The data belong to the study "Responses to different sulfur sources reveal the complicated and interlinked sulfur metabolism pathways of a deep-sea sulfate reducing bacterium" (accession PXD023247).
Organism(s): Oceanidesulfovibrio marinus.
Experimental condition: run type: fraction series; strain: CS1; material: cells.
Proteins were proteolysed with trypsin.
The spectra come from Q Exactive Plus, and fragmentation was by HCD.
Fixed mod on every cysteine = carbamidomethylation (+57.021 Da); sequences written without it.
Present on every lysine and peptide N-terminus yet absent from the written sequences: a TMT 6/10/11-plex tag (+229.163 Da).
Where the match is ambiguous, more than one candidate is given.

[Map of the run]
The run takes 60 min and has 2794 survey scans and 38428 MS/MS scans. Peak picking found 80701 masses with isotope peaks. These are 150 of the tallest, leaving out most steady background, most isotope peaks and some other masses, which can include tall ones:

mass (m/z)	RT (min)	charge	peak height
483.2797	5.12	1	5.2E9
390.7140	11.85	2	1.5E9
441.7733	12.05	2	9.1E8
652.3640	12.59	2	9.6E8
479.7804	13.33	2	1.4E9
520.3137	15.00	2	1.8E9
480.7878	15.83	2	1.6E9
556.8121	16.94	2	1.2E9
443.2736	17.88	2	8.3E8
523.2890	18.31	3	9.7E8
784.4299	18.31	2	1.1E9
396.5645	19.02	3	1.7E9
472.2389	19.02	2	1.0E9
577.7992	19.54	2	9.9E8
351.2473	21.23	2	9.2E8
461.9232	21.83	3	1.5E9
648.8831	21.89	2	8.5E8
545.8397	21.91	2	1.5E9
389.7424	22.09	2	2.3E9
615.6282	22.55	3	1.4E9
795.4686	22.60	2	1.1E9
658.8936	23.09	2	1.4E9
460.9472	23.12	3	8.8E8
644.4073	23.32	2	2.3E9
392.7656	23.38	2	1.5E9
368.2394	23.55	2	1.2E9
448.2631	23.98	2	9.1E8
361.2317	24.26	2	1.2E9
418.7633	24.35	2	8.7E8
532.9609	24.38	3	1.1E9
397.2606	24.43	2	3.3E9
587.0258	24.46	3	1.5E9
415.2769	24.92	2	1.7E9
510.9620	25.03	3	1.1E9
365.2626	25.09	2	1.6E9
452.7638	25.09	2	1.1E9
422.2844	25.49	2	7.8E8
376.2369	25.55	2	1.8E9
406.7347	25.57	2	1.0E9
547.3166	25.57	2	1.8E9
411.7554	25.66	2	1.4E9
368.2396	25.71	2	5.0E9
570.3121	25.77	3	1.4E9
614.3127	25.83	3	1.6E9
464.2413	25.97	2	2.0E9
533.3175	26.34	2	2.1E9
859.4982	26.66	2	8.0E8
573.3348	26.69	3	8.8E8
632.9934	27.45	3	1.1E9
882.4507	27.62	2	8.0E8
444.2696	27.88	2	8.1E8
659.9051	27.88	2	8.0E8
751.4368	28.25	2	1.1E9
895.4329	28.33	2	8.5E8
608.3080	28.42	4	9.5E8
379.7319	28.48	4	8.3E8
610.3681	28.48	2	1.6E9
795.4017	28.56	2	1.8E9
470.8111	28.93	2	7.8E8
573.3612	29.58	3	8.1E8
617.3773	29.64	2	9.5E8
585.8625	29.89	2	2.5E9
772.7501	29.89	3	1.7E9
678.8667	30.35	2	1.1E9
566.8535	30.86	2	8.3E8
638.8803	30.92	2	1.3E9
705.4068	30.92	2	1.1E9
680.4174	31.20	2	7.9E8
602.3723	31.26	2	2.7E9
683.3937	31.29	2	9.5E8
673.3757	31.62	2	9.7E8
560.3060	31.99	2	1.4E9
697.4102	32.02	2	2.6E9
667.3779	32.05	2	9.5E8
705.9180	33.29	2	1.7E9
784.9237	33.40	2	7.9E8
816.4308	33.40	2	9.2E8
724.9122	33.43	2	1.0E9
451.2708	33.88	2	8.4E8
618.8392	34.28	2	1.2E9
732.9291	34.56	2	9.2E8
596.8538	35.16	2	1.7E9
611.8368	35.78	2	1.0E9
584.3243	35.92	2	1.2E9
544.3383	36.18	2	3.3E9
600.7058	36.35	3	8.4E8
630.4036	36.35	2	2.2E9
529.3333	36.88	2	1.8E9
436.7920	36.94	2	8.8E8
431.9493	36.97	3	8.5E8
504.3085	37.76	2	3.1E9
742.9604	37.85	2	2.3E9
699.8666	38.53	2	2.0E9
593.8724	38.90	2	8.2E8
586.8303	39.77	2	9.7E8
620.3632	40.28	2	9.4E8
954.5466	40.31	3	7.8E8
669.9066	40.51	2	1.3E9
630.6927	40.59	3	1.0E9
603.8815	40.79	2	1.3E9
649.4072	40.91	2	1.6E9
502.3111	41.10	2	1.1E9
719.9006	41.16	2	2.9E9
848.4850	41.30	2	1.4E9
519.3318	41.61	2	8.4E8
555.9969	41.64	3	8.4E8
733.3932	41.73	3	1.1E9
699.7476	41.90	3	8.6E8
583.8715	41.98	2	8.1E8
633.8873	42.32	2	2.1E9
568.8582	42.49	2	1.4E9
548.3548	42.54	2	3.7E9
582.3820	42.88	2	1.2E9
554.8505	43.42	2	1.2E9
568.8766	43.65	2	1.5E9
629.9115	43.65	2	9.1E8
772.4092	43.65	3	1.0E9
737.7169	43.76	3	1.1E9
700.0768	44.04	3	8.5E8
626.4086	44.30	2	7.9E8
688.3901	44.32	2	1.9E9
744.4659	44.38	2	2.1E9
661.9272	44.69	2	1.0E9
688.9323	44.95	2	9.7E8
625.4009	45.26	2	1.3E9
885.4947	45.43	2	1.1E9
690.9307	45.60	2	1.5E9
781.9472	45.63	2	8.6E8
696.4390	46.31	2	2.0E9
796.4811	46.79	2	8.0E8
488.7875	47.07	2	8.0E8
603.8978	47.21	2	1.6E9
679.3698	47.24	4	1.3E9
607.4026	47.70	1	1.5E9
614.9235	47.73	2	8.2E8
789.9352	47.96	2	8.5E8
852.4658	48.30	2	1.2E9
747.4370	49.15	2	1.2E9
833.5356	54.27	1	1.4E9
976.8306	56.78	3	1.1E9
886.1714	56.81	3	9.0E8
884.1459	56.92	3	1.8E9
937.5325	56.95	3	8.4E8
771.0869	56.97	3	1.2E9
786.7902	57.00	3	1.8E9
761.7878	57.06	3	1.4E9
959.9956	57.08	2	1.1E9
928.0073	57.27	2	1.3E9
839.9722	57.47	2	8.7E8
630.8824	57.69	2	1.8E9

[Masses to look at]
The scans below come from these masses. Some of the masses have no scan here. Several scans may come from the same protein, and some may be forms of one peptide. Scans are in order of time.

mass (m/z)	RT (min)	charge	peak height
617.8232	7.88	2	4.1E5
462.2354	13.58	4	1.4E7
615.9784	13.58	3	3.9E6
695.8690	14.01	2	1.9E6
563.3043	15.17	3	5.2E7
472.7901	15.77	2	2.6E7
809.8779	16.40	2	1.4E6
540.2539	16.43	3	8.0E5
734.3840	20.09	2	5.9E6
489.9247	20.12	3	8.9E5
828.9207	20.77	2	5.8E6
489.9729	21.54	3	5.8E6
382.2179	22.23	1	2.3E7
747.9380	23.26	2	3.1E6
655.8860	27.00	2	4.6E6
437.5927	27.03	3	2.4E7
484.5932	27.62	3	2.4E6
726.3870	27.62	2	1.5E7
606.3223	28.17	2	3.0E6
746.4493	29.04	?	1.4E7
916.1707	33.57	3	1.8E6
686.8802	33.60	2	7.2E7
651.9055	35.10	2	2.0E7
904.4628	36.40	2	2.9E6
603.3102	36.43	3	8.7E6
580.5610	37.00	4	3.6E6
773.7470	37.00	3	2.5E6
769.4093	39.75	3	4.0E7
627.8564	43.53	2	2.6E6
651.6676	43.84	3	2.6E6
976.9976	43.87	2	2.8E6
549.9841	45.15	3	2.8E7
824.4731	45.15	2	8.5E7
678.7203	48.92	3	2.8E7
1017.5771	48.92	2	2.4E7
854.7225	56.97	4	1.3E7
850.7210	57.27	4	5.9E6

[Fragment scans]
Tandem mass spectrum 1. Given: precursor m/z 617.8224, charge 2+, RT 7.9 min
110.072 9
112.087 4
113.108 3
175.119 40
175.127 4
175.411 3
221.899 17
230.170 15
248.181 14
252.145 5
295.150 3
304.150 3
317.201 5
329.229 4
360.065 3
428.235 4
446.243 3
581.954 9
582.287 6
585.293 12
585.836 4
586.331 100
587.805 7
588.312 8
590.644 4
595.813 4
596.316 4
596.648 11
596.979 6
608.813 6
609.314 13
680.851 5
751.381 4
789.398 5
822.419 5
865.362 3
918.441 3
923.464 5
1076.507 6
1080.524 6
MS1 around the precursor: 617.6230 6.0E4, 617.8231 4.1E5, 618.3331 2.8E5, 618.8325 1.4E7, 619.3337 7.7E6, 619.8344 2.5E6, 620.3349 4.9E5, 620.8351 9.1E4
Potential peptides:
1. SEAAYATHR (prob. 0.99)
Source protein: Asparagine--tRNA ligase (asnS, A0A6P1ZBL7)
Fragment assignments:
110.072  imm. H
112.087  imm. R-NH3
175.119  y1
230.170  intact tag
295.150  y2-NH3
317.201  b1
428.235  b2-H2O
446.243  b2
588.312  b4
608.813  p-H2O²⁺
751.381  b5
789.398  y7
822.419  b6
918.441  y8
923.464  b7

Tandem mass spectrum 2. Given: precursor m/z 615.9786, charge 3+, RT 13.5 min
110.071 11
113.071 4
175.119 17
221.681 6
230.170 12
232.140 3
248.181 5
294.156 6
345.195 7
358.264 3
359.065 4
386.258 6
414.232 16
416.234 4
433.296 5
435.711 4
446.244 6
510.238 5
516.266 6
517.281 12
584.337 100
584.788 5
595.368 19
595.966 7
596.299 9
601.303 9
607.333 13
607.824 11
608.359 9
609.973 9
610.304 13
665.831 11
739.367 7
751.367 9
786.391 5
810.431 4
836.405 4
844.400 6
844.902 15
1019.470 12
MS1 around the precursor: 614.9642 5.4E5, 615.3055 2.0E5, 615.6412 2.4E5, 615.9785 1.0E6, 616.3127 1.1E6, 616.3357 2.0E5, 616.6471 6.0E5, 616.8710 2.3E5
Potential peptides:
1. DATPGRPNYEFHGR (prob. 0.99)
Source protein: Rhodanese domain-containing protein (DQK91_09835, A0A6P1ZHS7)
Fragment assignments:
110.071  imm. H
175.119  y1
230.170  intact tag
232.140  y2
345.195  b1
414.232  b6²⁺
416.234  b2
510.238  y8²⁺
516.266  y4
517.281  b3
609.973  p-H2O³⁺
610.304  p-NH3³⁺
665.831  b10²⁺
739.367  b11²⁺
751.367  y13²⁺
810.431  b6-NH3
836.405  b13²⁺
1019.470  y8

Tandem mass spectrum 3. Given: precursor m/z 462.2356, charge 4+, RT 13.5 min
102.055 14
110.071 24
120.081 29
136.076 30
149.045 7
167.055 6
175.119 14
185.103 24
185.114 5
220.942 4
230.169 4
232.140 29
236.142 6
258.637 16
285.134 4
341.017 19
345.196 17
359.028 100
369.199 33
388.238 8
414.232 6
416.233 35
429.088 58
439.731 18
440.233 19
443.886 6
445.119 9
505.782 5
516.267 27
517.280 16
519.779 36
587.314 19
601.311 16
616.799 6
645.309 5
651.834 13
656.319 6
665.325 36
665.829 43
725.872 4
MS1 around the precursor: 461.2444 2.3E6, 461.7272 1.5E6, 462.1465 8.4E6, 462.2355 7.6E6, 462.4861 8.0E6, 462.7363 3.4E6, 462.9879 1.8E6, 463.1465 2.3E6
Same neutral mass as scan 2, in a different charge state and at about the same time. Recurring here: scan 2's b1, b2, b3, b6²⁺, b10²⁺, y1, y2 and y4.
Potential peptides:
1. DATPGRPNYEFHGR (prob. 0.99)
Source protein: Rhodanese domain-containing protein (DQK91_09835, A0A6P1ZHS7)
Fragment assignments:
102.055  imm. E
110.071  imm. H
120.081  imm. F
136.076  imm. Y
175.119  y1
185.103  y3²⁺
230.169  intact tag
232.140  y2
258.637  y4²⁺
285.134  internal FH
345.196  b1
369.199  y3
388.238  a2
414.232  b6²⁺
416.233  b2
443.886  y11³⁺
516.267  y4
517.280  b3
519.779  b8²⁺
601.311  b9²⁺
616.799  y10²⁺
645.309  y5
656.319  y11-H2O²⁺
665.325  y11²⁺
665.829  b10²⁺

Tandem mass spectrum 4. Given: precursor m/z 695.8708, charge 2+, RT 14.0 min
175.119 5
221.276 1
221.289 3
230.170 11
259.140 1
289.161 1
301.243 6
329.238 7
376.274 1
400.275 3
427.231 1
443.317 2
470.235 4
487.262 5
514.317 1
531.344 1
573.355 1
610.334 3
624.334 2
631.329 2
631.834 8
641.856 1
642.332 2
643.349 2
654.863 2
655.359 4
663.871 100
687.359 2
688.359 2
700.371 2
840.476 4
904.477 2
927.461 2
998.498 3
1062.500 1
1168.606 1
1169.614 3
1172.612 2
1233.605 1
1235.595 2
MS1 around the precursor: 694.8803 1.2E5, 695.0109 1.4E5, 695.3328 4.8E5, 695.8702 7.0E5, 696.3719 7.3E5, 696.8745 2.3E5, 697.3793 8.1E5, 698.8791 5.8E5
Potential peptides:
1. VANSM(+15.99)GVPGGTR (prob. 0.99)
Source protein: Divergent polysaccharide deacetylase family protein (E8L03_06140, A0ABX6NED5)
Fragment assignments:
175.119  y1
230.170  intact tag
259.140  y2-NH3
301.243  a1
329.238  b1
400.275  b2
470.235  y5-NH3
487.262  y5
514.317  b3
643.349  y7
663.871  p-CH4SO²⁺
687.359  p-NH3²⁺
840.476  b7-CH4SO
904.477  b7
927.461  y10-CH4SO
998.498  y11-CH4SO
1062.500  y11

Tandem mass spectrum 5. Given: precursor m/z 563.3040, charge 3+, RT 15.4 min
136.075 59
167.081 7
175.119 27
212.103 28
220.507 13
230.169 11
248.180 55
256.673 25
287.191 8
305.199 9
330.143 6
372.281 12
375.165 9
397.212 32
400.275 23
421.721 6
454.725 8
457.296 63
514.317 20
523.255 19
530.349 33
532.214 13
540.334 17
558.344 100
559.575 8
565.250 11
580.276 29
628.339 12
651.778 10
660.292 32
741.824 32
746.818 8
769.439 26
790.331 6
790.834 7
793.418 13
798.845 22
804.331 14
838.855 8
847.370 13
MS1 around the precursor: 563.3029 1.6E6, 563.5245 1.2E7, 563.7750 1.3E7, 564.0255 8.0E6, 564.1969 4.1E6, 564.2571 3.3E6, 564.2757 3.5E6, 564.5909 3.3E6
Potential peptides:
1. RYPEAPPTATAER (prob. 0.60)
2. anything else (prob. 0.40)
Source protein: Efflux RND transporter periplasmic adaptor subunit (E8L03_12230, A0ABX6NJ37), if the peptide is right
Fragment assignments:
136.075  imm. Y
175.119  y1
230.169  intact tag
421.721  y8²⁺

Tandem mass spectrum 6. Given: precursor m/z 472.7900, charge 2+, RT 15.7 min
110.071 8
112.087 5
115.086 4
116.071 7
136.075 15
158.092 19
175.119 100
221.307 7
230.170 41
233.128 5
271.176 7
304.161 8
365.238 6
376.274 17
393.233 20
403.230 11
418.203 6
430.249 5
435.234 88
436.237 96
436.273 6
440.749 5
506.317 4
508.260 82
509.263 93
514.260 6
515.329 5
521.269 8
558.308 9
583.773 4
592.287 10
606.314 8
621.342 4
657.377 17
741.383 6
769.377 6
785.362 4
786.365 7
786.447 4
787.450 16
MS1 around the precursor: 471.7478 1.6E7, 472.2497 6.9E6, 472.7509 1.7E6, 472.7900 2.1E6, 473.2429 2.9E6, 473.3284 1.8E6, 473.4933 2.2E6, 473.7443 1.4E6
Potential peptides:
1. AEAGVIR (prob. 0.98)
Source protein: Chemotaxis protein CheA (DQK91_17850, A0A6P1ZFE8)
Fragment assignments:
112.087  imm. R-NH3
158.092  y1-NH3
175.119  y1
230.170  intact tag
271.176  y2-NH3
430.249  b2
515.329  y5
558.308  b4
657.377  b5

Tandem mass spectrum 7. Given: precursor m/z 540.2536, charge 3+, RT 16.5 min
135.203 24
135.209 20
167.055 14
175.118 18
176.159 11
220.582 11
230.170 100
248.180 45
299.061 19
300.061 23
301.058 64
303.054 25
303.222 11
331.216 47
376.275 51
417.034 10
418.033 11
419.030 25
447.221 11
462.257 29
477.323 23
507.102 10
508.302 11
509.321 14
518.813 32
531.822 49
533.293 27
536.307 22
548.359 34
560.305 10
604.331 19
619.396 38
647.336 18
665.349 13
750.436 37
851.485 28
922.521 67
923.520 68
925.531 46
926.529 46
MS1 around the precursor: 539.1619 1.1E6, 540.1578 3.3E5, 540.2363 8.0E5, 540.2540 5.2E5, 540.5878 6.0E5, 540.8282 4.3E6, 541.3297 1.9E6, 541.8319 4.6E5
Potential peptides:
1. GCISCM(+15.99)ECK (prob. 0.90)
Source protein: Flavodoxin family protein (E8L03_11345, A0ABX6NFV2)
Fragment assignments:
230.170  intact tag
376.275  y1
447.221  b2
536.307  y2
560.305  b3
647.336  b4
665.349  y3

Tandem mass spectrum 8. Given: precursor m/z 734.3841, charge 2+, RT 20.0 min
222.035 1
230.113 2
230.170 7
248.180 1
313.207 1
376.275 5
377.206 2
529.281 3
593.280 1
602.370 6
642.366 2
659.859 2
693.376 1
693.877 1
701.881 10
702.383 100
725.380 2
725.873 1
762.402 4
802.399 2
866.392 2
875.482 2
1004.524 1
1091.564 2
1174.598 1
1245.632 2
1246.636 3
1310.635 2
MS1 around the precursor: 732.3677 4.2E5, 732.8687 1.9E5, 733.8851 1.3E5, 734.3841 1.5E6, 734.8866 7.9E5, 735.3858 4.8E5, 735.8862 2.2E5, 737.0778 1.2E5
Potential peptides:
1. M(+15.99)SEICPEK (prob. 0.99)
Source protein: Rhodanese domain-containing protein (DQK91_09835, A0A6P1ZHS7)
Fragment assignments:
230.170  intact tag
376.275  y1
377.206  b1
529.281  b3-CH4SO
593.280  b3
602.370  y3
642.366  b4-CH4SO
702.383  p-CH4SO²⁺
725.380  p-H2O²⁺
725.873  p-NH3²⁺
762.402  y4
802.399  b5-CH4SO
866.392  b5
875.482  y5
1004.524  y6
1091.564  y7

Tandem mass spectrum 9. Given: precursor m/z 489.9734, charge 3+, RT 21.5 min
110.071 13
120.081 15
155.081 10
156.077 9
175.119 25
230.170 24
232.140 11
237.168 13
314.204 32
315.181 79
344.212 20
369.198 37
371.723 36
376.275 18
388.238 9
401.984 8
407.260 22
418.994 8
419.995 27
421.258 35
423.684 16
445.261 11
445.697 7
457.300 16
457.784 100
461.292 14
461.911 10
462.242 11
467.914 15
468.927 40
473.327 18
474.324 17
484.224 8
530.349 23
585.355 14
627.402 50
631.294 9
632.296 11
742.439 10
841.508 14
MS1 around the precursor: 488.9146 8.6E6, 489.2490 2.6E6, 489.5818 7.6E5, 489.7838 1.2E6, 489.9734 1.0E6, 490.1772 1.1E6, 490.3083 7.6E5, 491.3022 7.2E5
Potential peptides:
1. RQDLVPGPK (prob. 0.99)
Source protein: Divergent polysaccharide deacetylase family protein (E8L03_06140, A0ABX6NED5)
Fragment assignments:
230.170  intact tag
237.168  y2²⁺
314.204  y4²⁺
315.181  b3²⁺
371.723  b4²⁺
376.275  y1
421.258  b5²⁺
473.327  y2
530.349  y3
627.402  y4
742.439  b4
841.508  b5

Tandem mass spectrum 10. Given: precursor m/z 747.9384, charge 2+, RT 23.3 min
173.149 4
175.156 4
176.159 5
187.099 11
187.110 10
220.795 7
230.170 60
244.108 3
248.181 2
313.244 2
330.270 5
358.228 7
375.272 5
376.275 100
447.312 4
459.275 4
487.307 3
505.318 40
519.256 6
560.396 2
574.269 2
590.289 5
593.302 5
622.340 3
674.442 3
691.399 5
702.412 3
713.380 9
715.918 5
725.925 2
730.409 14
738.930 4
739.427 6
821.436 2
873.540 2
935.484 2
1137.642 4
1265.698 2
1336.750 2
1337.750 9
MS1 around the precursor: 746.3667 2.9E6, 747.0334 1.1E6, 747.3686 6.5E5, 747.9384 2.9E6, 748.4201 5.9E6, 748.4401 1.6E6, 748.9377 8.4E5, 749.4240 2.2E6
Potential peptides:
1. QTYAQNLAK (prob. 0.99)
Source protein: Chemotaxis protein CheA (DQK91_17850, A0A6P1ZFE8)
Fragment assignments:
230.170  intact tag
358.228  b1
376.275  y1
447.312  y2
459.275  b2
560.396  y3
622.340  b3
674.442  y4
738.930  p-H2O²⁺
739.427  p-NH3²⁺
821.436  b5
873.540  y6
935.484  b6
1137.642  y8

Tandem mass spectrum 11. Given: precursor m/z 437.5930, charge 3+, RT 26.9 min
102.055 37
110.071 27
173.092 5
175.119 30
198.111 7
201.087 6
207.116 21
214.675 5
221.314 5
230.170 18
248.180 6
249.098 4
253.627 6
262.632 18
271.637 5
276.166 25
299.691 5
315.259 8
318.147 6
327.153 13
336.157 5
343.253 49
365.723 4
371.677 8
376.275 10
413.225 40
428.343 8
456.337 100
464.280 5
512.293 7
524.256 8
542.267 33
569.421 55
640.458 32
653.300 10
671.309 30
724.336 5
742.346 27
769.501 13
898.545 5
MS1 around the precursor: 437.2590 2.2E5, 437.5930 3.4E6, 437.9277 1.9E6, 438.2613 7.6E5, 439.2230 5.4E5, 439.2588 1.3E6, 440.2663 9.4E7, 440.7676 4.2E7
Potential peptides:
1. LILAEEHTR (prob. 0.99)
Source protein: 1-deoxy-D-xylulose-5-phosphate synthase (dxs, A0ABX6NLU3)
Fragment assignments:
102.055  imm. E
110.071  imm. H
173.092  internal AE-CO
175.119  y1
198.111  y3-H2O²⁺
201.087  internal AE
207.116  y3²⁺
230.170  intact tag
262.632  y4-H2O²⁺
271.637  y4²⁺
276.166  y2
315.259  a1
327.153  y5-H2O²⁺
336.157  y5²⁺
343.253  b1
371.677  y6²⁺
413.225  y3
428.343  a2
456.337  b2
524.256  y4-H2O
542.267  y4
569.421  b3
640.458  b4
653.300  y5-H2O
671.309  y5
724.336  y6-H2O
742.346  y6
769.501  b5
898.545  b6

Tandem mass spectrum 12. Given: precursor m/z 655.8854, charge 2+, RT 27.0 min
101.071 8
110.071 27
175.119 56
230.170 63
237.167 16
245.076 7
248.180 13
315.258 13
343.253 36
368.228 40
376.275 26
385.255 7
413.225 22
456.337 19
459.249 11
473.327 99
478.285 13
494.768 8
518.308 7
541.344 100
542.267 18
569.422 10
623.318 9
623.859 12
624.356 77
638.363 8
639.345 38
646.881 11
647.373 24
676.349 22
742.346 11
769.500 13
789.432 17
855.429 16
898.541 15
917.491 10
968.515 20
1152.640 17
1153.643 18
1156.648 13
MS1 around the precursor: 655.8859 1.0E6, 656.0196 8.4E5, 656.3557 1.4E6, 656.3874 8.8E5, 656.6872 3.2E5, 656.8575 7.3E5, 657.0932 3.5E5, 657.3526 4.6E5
The same neutral mass as scan 11, at another charge and at about the same time. The peaks in common include scan 11's b2, b3, b5, b6, y1, y3, y4 and y6.
Potential peptides:
1. LILAEEHTR (prob. 0.99)
Source protein: 1-deoxy-D-xylulose-5-phosphate synthase (dxs, A0ABX6NLU3)
Fragment assignments:
110.071  imm. H
175.119  y1
230.170  intact tag
315.258  a1
343.253  b1
413.225  y3
456.337  b2
518.308  b7²⁺
542.267  y4
569.422  b3
646.881  p-H2O²⁺
647.373  p-NH3²⁺
742.346  y6
769.500  b5
855.429  y7
898.541  b6
968.515  y8

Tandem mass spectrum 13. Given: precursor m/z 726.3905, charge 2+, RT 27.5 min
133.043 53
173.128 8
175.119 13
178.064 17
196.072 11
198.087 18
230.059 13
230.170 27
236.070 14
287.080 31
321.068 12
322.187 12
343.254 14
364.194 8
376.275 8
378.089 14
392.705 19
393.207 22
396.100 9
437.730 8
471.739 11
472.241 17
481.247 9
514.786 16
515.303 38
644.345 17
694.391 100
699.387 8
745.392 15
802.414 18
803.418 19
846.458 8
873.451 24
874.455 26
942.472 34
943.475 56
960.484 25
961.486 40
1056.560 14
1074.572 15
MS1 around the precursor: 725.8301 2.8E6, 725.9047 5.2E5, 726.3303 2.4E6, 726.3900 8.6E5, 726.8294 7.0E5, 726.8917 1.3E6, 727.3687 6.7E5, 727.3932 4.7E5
Potential peptides:
1. MSEICPEK (prob. 0.60)
2. anything else (prob. 0.40)
Source protein: Rhodanese domain-containing protein (DQK91_09835, A0A6P1ZHS7), if the peptide is right
Fragment assignments:
133.043  imm. C(cam)
230.170  intact tag
376.275  y1

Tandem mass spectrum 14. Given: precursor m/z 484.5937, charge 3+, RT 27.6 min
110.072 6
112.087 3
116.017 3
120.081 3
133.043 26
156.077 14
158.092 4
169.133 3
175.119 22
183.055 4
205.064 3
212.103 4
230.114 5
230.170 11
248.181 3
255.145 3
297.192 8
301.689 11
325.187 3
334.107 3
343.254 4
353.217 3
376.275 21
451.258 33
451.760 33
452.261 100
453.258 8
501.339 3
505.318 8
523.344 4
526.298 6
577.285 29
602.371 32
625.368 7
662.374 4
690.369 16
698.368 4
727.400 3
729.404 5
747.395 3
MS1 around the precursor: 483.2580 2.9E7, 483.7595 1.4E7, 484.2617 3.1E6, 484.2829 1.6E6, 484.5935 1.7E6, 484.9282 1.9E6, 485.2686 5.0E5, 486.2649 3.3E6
Against scan 8, the neutral mass is about 15.99 Da lighter. Recurring here: scan 8's y1 and y3. Shifted by that mass: that scan's b3 to 577.285.
Potential peptides:
1. MSEICPEK (prob. 0.99)
Source protein: Rhodanese domain-containing protein (DQK91_09835, A0A6P1ZHS7)
Fragment assignments:
133.043  imm. C(cam)
230.170  intact tag
301.689  y3²⁺
376.275  y1
505.318  y2
577.285  b3
602.371  y3
662.374  a4
690.369  b4

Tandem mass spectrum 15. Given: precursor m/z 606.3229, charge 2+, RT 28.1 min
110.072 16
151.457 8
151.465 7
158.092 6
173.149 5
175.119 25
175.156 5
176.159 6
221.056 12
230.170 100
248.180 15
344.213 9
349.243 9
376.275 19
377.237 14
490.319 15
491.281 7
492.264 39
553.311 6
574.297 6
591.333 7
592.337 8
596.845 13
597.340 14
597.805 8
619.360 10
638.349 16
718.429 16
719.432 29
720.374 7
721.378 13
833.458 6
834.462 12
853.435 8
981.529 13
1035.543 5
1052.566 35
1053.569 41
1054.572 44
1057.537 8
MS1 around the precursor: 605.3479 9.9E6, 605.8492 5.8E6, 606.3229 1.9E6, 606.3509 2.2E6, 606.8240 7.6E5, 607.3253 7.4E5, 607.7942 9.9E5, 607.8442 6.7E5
Potential peptides:
1. NFFPNSTR (prob. 0.90)
Source protein: Efflux RND transporter permease subunit (E8L03_19610, A0ABX6NJX9)
Fragment assignments:
158.092  y1-NH3
175.119  y1
230.170  intact tag
344.213  b1
491.281  b2
574.297  y5
597.805  p-NH3²⁺
638.349  b3

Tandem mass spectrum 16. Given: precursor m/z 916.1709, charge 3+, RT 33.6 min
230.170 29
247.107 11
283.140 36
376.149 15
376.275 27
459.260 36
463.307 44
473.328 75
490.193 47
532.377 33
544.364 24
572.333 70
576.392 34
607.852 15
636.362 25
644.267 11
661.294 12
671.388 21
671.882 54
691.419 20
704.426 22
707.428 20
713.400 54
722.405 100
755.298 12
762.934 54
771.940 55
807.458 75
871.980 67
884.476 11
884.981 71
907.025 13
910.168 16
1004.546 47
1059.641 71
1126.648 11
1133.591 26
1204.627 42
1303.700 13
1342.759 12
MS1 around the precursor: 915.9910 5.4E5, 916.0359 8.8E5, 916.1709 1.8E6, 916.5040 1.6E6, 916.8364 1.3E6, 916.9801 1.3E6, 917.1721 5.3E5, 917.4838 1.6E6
Potential peptides:
1. CKPLADAGATVAESPEDISK (prob. 0.99)
Source protein: NAD(P)-dependent oxidoreductase (E8L03_10040, A0ABX6NF70)
Fragment assignments:
230.170  intact tag
376.275  y1
459.260  y6²⁺
463.307  y2
572.333  b6²⁺
576.392  y3
607.852  b7²⁺
636.362  b8²⁺
671.882  b9²⁺
691.419  y4
713.400  b10-H2O²⁺
722.405  b10²⁺
762.934  b11-H2O²⁺
771.940  b11²⁺
807.458  b12²⁺
871.980  b13²⁺
910.168  p-H2O³⁺
1004.546  y7
1133.591  y8
1204.627  y9
1303.700  y10
1342.759  b9

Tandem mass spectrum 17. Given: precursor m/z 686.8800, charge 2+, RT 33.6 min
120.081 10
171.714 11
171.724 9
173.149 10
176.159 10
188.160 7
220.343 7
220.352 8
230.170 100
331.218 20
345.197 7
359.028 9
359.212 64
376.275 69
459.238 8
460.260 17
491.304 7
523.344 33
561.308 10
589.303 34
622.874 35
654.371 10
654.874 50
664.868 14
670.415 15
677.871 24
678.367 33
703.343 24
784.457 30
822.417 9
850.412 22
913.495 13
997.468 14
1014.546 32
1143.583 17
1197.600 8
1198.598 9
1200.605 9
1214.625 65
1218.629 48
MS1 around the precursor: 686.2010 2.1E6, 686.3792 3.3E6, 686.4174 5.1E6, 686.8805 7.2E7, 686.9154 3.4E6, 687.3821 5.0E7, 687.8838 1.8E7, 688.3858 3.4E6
Potential peptides:
1. ETENFFK (prob. 0.99)
Source protein: 1-deoxy-D-xylulose-5-phosphate synthase (dxs, A0ABX6NLU3)
Fragment assignments:
120.081  imm. F
230.170  intact tag
331.218  a1
359.212  b1
376.275  y1
460.260  b2
523.344  y2
561.308  a3
589.303  b3
670.415  y3
677.871  p-H2O²⁺
678.367  p-NH3²⁺
703.343  b4
784.457  y4
822.417  a5
850.412  b5
913.495  y5
1014.546  y6

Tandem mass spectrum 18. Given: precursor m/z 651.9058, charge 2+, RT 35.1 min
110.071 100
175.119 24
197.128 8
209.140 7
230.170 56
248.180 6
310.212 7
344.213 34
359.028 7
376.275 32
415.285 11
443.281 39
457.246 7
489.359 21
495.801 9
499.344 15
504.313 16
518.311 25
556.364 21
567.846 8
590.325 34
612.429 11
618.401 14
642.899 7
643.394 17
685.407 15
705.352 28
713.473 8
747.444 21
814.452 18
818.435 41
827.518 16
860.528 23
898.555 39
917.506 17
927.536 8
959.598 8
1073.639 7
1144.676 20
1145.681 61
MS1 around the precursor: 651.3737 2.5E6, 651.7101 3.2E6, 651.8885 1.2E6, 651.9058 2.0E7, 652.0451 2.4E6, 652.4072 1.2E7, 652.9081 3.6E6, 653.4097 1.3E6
Potential peptides:
1. NVIEEIK (prob. 0.99)
Source protein: Chemotaxis protein CheA (DQK91_17850, A0A6P1ZFE8)
Fragment assignments:
230.170  intact tag
344.213  b1
376.275  y1
415.285  a2
443.281  b2
489.359  y2
556.364  b3
618.401  y3
642.899  p-H2O²⁺
643.394  p-NH3²⁺
685.407  b4
747.444  y4
814.452  b5
860.528  y5
927.536  b6
959.598  y6

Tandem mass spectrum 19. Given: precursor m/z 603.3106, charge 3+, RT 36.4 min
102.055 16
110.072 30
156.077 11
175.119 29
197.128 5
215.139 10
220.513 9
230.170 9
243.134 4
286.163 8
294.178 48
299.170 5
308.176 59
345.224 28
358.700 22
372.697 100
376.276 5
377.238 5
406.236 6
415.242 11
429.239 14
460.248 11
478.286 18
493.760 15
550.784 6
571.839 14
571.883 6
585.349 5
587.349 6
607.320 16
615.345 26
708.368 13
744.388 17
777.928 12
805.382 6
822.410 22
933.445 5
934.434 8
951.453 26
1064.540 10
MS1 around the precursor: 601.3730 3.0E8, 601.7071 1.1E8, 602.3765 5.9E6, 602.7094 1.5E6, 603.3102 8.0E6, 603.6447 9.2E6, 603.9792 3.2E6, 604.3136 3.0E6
Potential peptides:
1. FTHEIENTFDAVR (prob. 0.99)
Source protein: Chemotaxis protein CheA (DQK91_17850, A0A6P1ZFE8)
Fragment assignments:
102.055  imm. E
110.072  imm. H
175.119  y1
215.139  internal EI-CO
230.170  intact tag
243.134  internal EI
299.170  b3-H2O²⁺
308.176  b3²⁺
345.224  y3
372.697  b4²⁺
377.238  b1
429.239  b5²⁺
460.248  y4
478.286  b2
493.760  b6²⁺
550.784  b7²⁺
587.349  a3
607.320  y5
615.345  b3
708.368  y6
744.388  b4
805.382  y7-NH3
822.410  y7
933.445  y8-H2O
934.434  y8-NH3
951.453  y8
1064.540  y9

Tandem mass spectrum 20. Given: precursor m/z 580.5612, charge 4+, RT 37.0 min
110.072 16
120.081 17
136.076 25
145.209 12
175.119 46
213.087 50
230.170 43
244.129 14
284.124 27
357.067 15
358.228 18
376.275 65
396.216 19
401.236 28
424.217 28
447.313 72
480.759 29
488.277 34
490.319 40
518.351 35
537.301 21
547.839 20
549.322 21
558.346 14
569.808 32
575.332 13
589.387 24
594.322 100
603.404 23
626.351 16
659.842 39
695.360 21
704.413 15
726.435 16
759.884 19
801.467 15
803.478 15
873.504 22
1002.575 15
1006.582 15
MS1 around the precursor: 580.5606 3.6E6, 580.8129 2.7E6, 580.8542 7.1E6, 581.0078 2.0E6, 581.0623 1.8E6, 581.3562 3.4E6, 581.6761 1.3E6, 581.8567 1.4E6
Potential peptides:
1. DHIHDLLNMAEPDAAAK (prob. 0.99)
Source protein: Chemotaxis protein CheA (DQK91_17850, A0A6P1ZFE8)
Fragment assignments:
110.072  imm. H
213.087  internal PD
230.170  intact tag
284.124  internal PDA
376.275  y1
401.236  y6²⁺
424.217  b5²⁺
447.313  y2
480.759  b6²⁺
518.351  y3
537.301  b7²⁺
589.387  y4
594.322  b8²⁺
659.842  b9²⁺
695.360  b10²⁺
704.413  y5
759.884  b11²⁺
801.467  y6
Apparently also in the isolation window: QLSPAFLR, charge 2, m/z 580.85; its peaks: y1 175.119, b3 558.346, b5 726.435, y7 803.478, b6 873.504

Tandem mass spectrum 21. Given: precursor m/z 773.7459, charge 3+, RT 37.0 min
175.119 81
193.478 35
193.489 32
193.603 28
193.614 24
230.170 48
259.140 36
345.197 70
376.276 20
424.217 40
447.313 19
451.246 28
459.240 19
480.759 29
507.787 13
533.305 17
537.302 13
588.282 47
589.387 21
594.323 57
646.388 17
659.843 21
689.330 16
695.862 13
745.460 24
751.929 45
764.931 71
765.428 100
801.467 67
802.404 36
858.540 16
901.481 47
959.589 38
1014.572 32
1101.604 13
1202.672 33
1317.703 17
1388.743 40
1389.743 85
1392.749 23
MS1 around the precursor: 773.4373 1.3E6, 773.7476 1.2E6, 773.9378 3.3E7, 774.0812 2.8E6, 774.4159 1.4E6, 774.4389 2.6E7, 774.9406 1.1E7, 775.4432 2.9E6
Same neutral mass as scan 20, in a different charge state and at about the same time. Shared peaks include that scan's b6²⁺, b7²⁺, b8²⁺, b9²⁺, y1, y2, y4 and y6.
Potential peptides:
1. DHIHDLLNMAEPDAAAK (prob. 0.99)
Source protein: Chemotaxis protein CheA (DQK91_17850, A0A6P1ZFE8)
Fragment assignments:
230.170  intact tag
345.197  b1
376.276  y1
424.217  b5²⁺
447.313  y2
480.759  b6²⁺
537.302  b7²⁺
589.387  y4
594.323  b8²⁺
659.843  b9²⁺
801.467  y6
Apparently also in the isolation window: DNETIVISGLTR, charge 2, m/z 773.94; its peaks: y1 175.119, b2 459.240, y5 533.305, b3 588.282, y6 646.388, b4 689.330, y7 745.460, y8 858.540, b6 901.481, y9 959.589, b7 1014.572, b8 1101.604, y11 1202.672

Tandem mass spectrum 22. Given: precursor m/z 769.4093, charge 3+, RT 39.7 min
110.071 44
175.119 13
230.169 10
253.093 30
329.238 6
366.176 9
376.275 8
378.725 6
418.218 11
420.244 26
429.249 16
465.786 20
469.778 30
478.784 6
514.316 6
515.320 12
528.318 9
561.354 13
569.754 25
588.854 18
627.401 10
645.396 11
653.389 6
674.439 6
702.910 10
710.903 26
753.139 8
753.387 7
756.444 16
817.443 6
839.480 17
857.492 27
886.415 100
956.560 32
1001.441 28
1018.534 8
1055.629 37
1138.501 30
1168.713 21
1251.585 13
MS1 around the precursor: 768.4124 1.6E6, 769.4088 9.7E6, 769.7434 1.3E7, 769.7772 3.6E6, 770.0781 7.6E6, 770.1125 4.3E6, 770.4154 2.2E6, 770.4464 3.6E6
Potential peptides:
1. VGQLETVVIHDPNQEGWR (prob. 0.99)
Source protein: Efflux RND transporter periplasmic adaptor subunit (E8L03_12230, A0ABX6NJ37)
Fragment assignments:
110.071  imm. H
175.119  y1
230.169  intact tag
253.093  internal HD
329.238  b1
366.176  internal IHD
418.218  y3
514.316  b3
569.754  y9²⁺
627.401  b4
653.389  b10²⁺
710.903  b11²⁺
756.444  b5
839.480  b6-H2O
857.492  b6
886.415  y7
956.560  b7
1001.441  y8
1055.629  b8
1138.501  y9
1168.713  b9
1251.585  y10

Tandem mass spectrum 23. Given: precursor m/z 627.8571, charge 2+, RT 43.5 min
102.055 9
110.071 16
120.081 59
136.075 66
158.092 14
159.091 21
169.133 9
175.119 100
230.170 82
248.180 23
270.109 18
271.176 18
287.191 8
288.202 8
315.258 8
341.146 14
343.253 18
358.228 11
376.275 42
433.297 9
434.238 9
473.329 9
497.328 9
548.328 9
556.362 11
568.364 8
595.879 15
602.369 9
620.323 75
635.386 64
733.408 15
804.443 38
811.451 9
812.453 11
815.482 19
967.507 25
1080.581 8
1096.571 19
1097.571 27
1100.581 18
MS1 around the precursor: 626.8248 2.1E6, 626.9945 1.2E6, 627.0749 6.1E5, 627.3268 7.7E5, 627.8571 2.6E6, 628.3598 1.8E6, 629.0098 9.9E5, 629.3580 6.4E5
Potential peptides:
1. GAFDIAYLR (prob. 0.99)
Source protein: 1-deoxy-D-xylulose-5-phosphate synthase (dxs, A0ABX6NLU3)
Fragment assignments:
120.081  imm. F
136.075  imm. Y
158.092  y1-NH3
175.119  y1
230.170  intact tag
271.176  y2-NH3
287.191  b1
288.202  y2
358.228  b2
434.238  y3-NH3
620.323  b4
635.386  y5
733.408  b5
804.443  b6
967.507  b7
1080.581  b8

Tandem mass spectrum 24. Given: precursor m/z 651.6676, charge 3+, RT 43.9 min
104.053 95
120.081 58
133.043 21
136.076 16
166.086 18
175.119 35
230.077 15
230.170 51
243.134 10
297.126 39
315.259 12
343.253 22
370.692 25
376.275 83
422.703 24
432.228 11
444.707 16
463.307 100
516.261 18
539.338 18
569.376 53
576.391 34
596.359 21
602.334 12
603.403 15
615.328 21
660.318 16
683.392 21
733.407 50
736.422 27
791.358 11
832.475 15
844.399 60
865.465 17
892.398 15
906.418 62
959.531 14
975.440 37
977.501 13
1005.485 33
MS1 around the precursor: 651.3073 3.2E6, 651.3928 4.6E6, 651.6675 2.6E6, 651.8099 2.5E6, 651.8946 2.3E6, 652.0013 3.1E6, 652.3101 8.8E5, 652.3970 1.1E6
Potential peptides:
1. GNDVNDMLECLSK (prob. 0.99)
Source protein: Chemotaxis protein CheA (DQK91_17850, A0A6P1ZFE8)
Fragment assignments:
104.053  imm. M
133.043  imm. C(cam)
230.170  intact tag
376.275  y1
463.307  y2
516.261  b3
576.391  y3
615.328  b4
736.422  y4
844.399  b6
865.465  y5
975.440  b7

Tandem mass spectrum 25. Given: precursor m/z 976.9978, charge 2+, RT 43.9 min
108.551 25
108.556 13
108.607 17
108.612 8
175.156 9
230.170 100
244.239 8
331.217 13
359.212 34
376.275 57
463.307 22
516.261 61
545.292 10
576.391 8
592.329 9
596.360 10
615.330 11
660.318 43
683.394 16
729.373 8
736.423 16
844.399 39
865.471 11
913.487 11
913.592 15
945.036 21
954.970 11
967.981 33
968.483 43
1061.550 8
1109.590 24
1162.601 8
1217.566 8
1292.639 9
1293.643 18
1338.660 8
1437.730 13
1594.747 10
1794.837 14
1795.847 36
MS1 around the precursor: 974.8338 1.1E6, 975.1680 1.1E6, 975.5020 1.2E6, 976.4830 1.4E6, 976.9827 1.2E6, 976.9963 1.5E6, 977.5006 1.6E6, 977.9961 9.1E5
Same neutral mass as scan 24, at another charge and at about the same time. Shared peaks include scan 24's b3, b4, b6, y1, y2, y3, y4 and y5.
Potential peptides:
1. GNDVNDMLECLSK (prob. 0.99)
Source protein: Chemotaxis protein CheA (DQK91_17850, A0A6P1ZFE8)
Fragment assignments:
230.170  intact tag
376.275  y1
463.307  y2
516.261  b3
576.391  y3
615.330  b4
729.373  b5
736.423  y4
844.399  b6
865.471  y5
967.981  p-H2O²⁺
968.483  p-NH3²⁺
1109.590  y7
1217.566  b9
1338.660  y9
1437.730  y10

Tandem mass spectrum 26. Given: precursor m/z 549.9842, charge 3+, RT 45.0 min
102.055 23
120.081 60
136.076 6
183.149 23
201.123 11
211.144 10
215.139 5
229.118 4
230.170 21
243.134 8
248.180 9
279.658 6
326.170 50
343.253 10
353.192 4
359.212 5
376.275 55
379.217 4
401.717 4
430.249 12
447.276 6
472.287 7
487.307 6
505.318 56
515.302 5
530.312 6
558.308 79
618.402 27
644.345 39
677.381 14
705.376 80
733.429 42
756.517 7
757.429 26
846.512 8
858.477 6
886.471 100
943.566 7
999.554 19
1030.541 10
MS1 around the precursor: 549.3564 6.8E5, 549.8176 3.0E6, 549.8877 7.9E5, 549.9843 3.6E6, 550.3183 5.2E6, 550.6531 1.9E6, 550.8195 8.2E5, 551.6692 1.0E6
Potential peptides:
1. EAQFPLDLEK (prob. 0.99)
Source protein: Flavodoxin family protein (E8L03_11345, A0ABX6NFV2)
Fragment assignments:
102.055  imm. E
120.081  imm. F
183.149  internal PL-CO
201.123  internal LD-CO
211.144  internal PL
215.139  internal LE-CO
229.118  internal LD
230.170  intact tag
243.134  internal LE
326.170  internal PLD
359.212  b1
376.275  y1
430.249  b2
472.287  y6²⁺
487.307  y2-H2O
505.318  y2
530.312  a3
558.308  b3
618.402  y3
677.381  a4
705.376  b4
733.429  y4
846.512  y5
943.566  y6
1030.541  b7

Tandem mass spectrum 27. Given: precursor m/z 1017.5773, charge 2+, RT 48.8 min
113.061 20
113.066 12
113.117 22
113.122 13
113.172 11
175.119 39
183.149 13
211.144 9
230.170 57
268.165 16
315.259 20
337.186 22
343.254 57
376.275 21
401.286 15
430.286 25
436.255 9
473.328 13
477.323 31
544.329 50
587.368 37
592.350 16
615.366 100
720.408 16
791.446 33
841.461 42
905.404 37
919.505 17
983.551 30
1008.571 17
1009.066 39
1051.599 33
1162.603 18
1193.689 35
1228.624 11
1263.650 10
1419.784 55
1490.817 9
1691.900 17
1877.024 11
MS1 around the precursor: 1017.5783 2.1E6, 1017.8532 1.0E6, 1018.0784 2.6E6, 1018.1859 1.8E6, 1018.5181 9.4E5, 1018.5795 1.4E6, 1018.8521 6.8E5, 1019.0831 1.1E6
Potential peptides:
1. LSNAPEPLPLGEGEILR (prob. 0.99)
Source protein: 1-deoxy-D-xylulose-5-phosphate synthase (dxs, A0ABX6NLU3)
Fragment assignments:
175.119  y1
183.149  internal PL-CO
211.144  internal PL
230.170  intact tag
268.165  internal PLG
315.259  a1
343.254  b1
401.286  y3
430.286  b2
544.329  b3
587.368  a4
615.366  b4
841.461  b6
983.551  y9
1008.571  p-H2O²⁺
1009.066  p-NH3²⁺
1051.599  b8
1193.689  y11
1419.784  y13
1490.817  y14
1691.900  y16

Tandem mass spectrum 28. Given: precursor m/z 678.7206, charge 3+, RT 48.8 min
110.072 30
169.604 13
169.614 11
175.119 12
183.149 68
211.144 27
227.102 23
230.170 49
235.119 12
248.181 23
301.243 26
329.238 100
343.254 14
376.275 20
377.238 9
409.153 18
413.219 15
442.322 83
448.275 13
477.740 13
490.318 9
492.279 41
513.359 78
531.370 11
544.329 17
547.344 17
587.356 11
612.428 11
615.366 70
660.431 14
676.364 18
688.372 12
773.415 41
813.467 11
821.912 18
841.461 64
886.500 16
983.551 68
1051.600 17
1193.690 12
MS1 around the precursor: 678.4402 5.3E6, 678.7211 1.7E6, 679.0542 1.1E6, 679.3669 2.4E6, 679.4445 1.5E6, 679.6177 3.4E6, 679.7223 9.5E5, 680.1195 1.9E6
Same neutral mass as scan 27, in a different charge state and at about the same time. The peaks in common include scan 27's b1, b3, b4, b6, b8, y1, y9 and y11.
Potential peptides:
1. LSNAPEPLPLGEGEILR (prob. 0.99)
Source protein: 1-deoxy-D-xylulose-5-phosphate synthase (dxs, A0ABX6NLU3)
Fragment assignments:
175.119  y1
230.170  intact tag
343.254  b1
492.279  y9²⁺
544.329  b3
587.356  y5
615.366  b4
773.415  y7
813.467  a6
841.461  b6
886.500  y8
983.551  y9
1051.600  b8
1193.690  y11

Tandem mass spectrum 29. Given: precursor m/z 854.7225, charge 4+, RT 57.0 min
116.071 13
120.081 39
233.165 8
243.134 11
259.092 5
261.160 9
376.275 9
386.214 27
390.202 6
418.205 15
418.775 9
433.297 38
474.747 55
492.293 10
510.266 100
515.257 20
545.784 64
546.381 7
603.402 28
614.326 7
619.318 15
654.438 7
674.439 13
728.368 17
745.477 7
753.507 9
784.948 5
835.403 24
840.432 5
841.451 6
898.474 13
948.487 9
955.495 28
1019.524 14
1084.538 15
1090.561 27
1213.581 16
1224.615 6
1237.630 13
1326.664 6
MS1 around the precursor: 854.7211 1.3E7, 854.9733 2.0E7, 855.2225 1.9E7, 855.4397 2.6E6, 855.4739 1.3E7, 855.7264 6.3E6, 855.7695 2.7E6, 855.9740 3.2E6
Potential peptides:
1. TPIIVTM(+15.99)LTGPQAVDQALFGEDGAAAGLGK (prob. 0.90)
Source protein: NAD(P)-dependent oxidoreductase (E8L03_10040, A0ABX6NF70)
Fragment assignments:
120.081  imm. F
376.275  y1
433.297  y2
546.381  y3
603.402  y4
654.438  b4
674.439  y5
745.477  y6
753.507  b5
Apparently also in the isolation window: YSPEELAAFLEEGGLNVEGGRP, charge 3, m/z 855.10; its peaks: y1 116.071, y4 386.214, y5 515.257, y6 614.326, y7 728.368, b5 835.403, y8 841.451, y9 898.474, b6 948.487, y10 955.495, b7 1019.524, y11 1084.538, b8 1090.561, y12 1213.581, b9 1237.630, y13 1326.664

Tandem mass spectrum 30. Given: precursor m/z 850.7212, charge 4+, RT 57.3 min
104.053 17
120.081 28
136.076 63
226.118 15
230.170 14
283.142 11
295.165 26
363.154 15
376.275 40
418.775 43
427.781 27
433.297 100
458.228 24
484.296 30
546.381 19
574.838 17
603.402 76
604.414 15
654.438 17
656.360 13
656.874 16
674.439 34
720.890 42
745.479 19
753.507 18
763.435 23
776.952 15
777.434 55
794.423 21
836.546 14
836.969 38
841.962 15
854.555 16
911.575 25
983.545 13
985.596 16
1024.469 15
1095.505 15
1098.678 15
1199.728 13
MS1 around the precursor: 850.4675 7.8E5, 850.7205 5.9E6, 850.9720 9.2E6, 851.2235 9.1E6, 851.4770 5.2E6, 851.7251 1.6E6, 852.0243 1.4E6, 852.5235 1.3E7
Compared with scan 29, the neutral mass is about 16.01 Da lighter. Shared peaks include scan 29's b4, b5, y1, y2, y3, y4, y5 and y6.
Potential peptides:
1. TPIIVTMLTGPQAVDQALFGEDGAAAGLGK (prob. 0.90)
Source protein: NAD(P)-dependent oxidoreductase (E8L03_10040, A0ABX6NF70)
Fragment assignments:
104.053  imm. M
120.081  imm. F
226.118  internal PQ
230.170  intact tag
283.142  internal GPQ
376.275  y1
433.297  y2
546.381  y3
603.402  y4
654.438  b4
674.439  y5
745.479  y6
753.507  b5
836.546  b6-H2O
854.555  b6
985.596  b7
1098.678  b8
1199.728  b9

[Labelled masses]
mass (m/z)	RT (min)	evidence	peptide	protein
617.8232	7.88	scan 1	SEAAYATHR	asnS
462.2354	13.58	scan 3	DATPGRPNYEFHGR	Rhodanese domain-containing protein (A0A6P1ZHS7)
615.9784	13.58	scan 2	DATPGRPNYEFHGR	Rhodanese domain-containing protein (A0A6P1ZHS7)
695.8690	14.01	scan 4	VANSM(+15.99)GVPGGTR	Divergent polysaccharide deacetylase family protein (A0ABX6NED5)
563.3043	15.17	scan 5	RYPEAPPTATAER (uncertain)	Efflux RND transporter periplasmic adaptor subunit (A0ABX6NJ37), if the peptide is right
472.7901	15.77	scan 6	AEAGVIR	Chemotaxis protein CheA (A0A6P1ZFE8)
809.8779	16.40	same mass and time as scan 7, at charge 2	GCISCM(+15.99)ECK	Flavodoxin family protein (A0ABX6NFV2)
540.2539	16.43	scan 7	GCISCM(+15.99)ECK	Flavodoxin family protein (A0ABX6NFV2)
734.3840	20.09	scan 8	M(+15.99)SEICPEK	Rhodanese domain-containing protein (A0A6P1ZHS7)
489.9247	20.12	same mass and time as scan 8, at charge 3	M(+15.99)SEICPEK	Rhodanese domain-containing protein (A0A6P1ZHS7)
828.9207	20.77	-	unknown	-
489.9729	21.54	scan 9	RQDLVPGPK	Divergent polysaccharide deacetylase family protein (A0ABX6NED5)
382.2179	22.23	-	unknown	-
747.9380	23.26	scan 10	QTYAQNLAK	Chemotaxis protein CheA (A0A6P1ZFE8)
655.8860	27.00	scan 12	LILAEEHTR	dxs
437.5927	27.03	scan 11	LILAEEHTR	dxs
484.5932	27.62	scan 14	MSEICPEK	Rhodanese domain-containing protein (A0A6P1ZHS7)
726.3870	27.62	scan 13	MSEICPEK (uncertain)	Rhodanese domain-containing protein (A0A6P1ZHS7), if the peptide is right
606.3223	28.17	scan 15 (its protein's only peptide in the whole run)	NFFPNSTR	Efflux RND transporter permease subunit (A0ABX6NJX9) (rests on one peptide)
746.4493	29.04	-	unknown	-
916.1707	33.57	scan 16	CKPLADAGATVAESPEDISK	NAD(P)-dependent oxidoreductase (A0ABX6NF70)
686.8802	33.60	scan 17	ETENFFK	dxs
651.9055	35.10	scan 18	NVIEEIK	Chemotaxis protein CheA (A0A6P1ZFE8)
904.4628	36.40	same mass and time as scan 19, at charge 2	FTHEIENTFDAVR	Chemotaxis protein CheA (A0A6P1ZFE8)
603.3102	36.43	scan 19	FTHEIENTFDAVR	Chemotaxis protein CheA (A0A6P1ZFE8)
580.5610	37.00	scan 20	DHIHDLLNMAEPDAAAK	Chemotaxis protein CheA (A0A6P1ZFE8)
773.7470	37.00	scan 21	DHIHDLLNMAEPDAAAK	Chemotaxis protein CheA (A0A6P1ZFE8)
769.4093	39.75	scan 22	VGQLETVVIHDPNQEGWR	Efflux RND transporter periplasmic adaptor subunit (A0ABX6NJ37)
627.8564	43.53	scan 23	GAFDIAYLR	dxs
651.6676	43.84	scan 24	GNDVNDMLECLSK	Chemotaxis protein CheA (A0A6P1ZFE8)
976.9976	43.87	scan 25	GNDVNDMLECLSK	Chemotaxis protein CheA (A0A6P1ZFE8)
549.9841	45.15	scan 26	EAQFPLDLEK	Flavodoxin family protein (A0ABX6NFV2)
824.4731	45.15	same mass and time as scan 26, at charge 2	EAQFPLDLEK	Flavodoxin family protein (A0ABX6NFV2)
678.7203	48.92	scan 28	LSNAPEPLPLGEGEILR	dxs
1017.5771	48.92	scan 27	LSNAPEPLPLGEGEILR	dxs
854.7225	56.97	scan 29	TPIIVTM(+15.99)LTGPQAVDQALFGEDGAAAGLGK	NAD(P)-dependent oxidoreductase (A0ABX6NF70)
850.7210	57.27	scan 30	TPIIVTMLTGPQAVDQALFGEDGAAAGLGK	NAD(P)-dependent oxidoreductase (A0ABX6NF70)

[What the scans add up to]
- Scans 2, 3, 8 and 14: 2 peptides of Rhodanese domain-containing protein (DQK91_09835, A0A6P1ZHS7). These scans cover residues 57-64 and 228-241 of its 316 residues. Scan 13 may belong here too.
- Scans 4 and 9: 2 peptides of Divergent polysaccharide deacetylase family protein (E8L03_06140, A0ABX6NED5). These scans cover residues 215-223 and 372-383 of its 464 residues.
- Scans 6, 10, 18, 19, 20, 21, 24 and 25: 6 peptides of Chemotaxis protein CheA (DQK91_17850, A0A6P1ZFE8). These scans cover residues 89-101, 120-136, 271-283, 296-304, 425-431 and 458-464 of its 707 residues.
- Scans 7 and 26: 2 peptides of Flavodoxin family protein (E8L03_11345, A0ABX6NFV2). These scans cover residues 49-57 and 197-206 of its 216 residues.
- Scans 11, 12, 17, 23, 27 and 28: 4 peptides of 1-deoxy-D-xylulose-5-phosphate synthase (dxs, A0ABX6NLU3). These scans cover residues 206-212, 436-444, 488-504 and 561-569 of its 633 residues.
- Scans 16, 29 and 30: 2 peptides of NAD(P)-dependent oxidoreductase (E8L03_10040, A0ABX6NF70). These scans cover residues 38-57 and 59-88 of its 290 residues.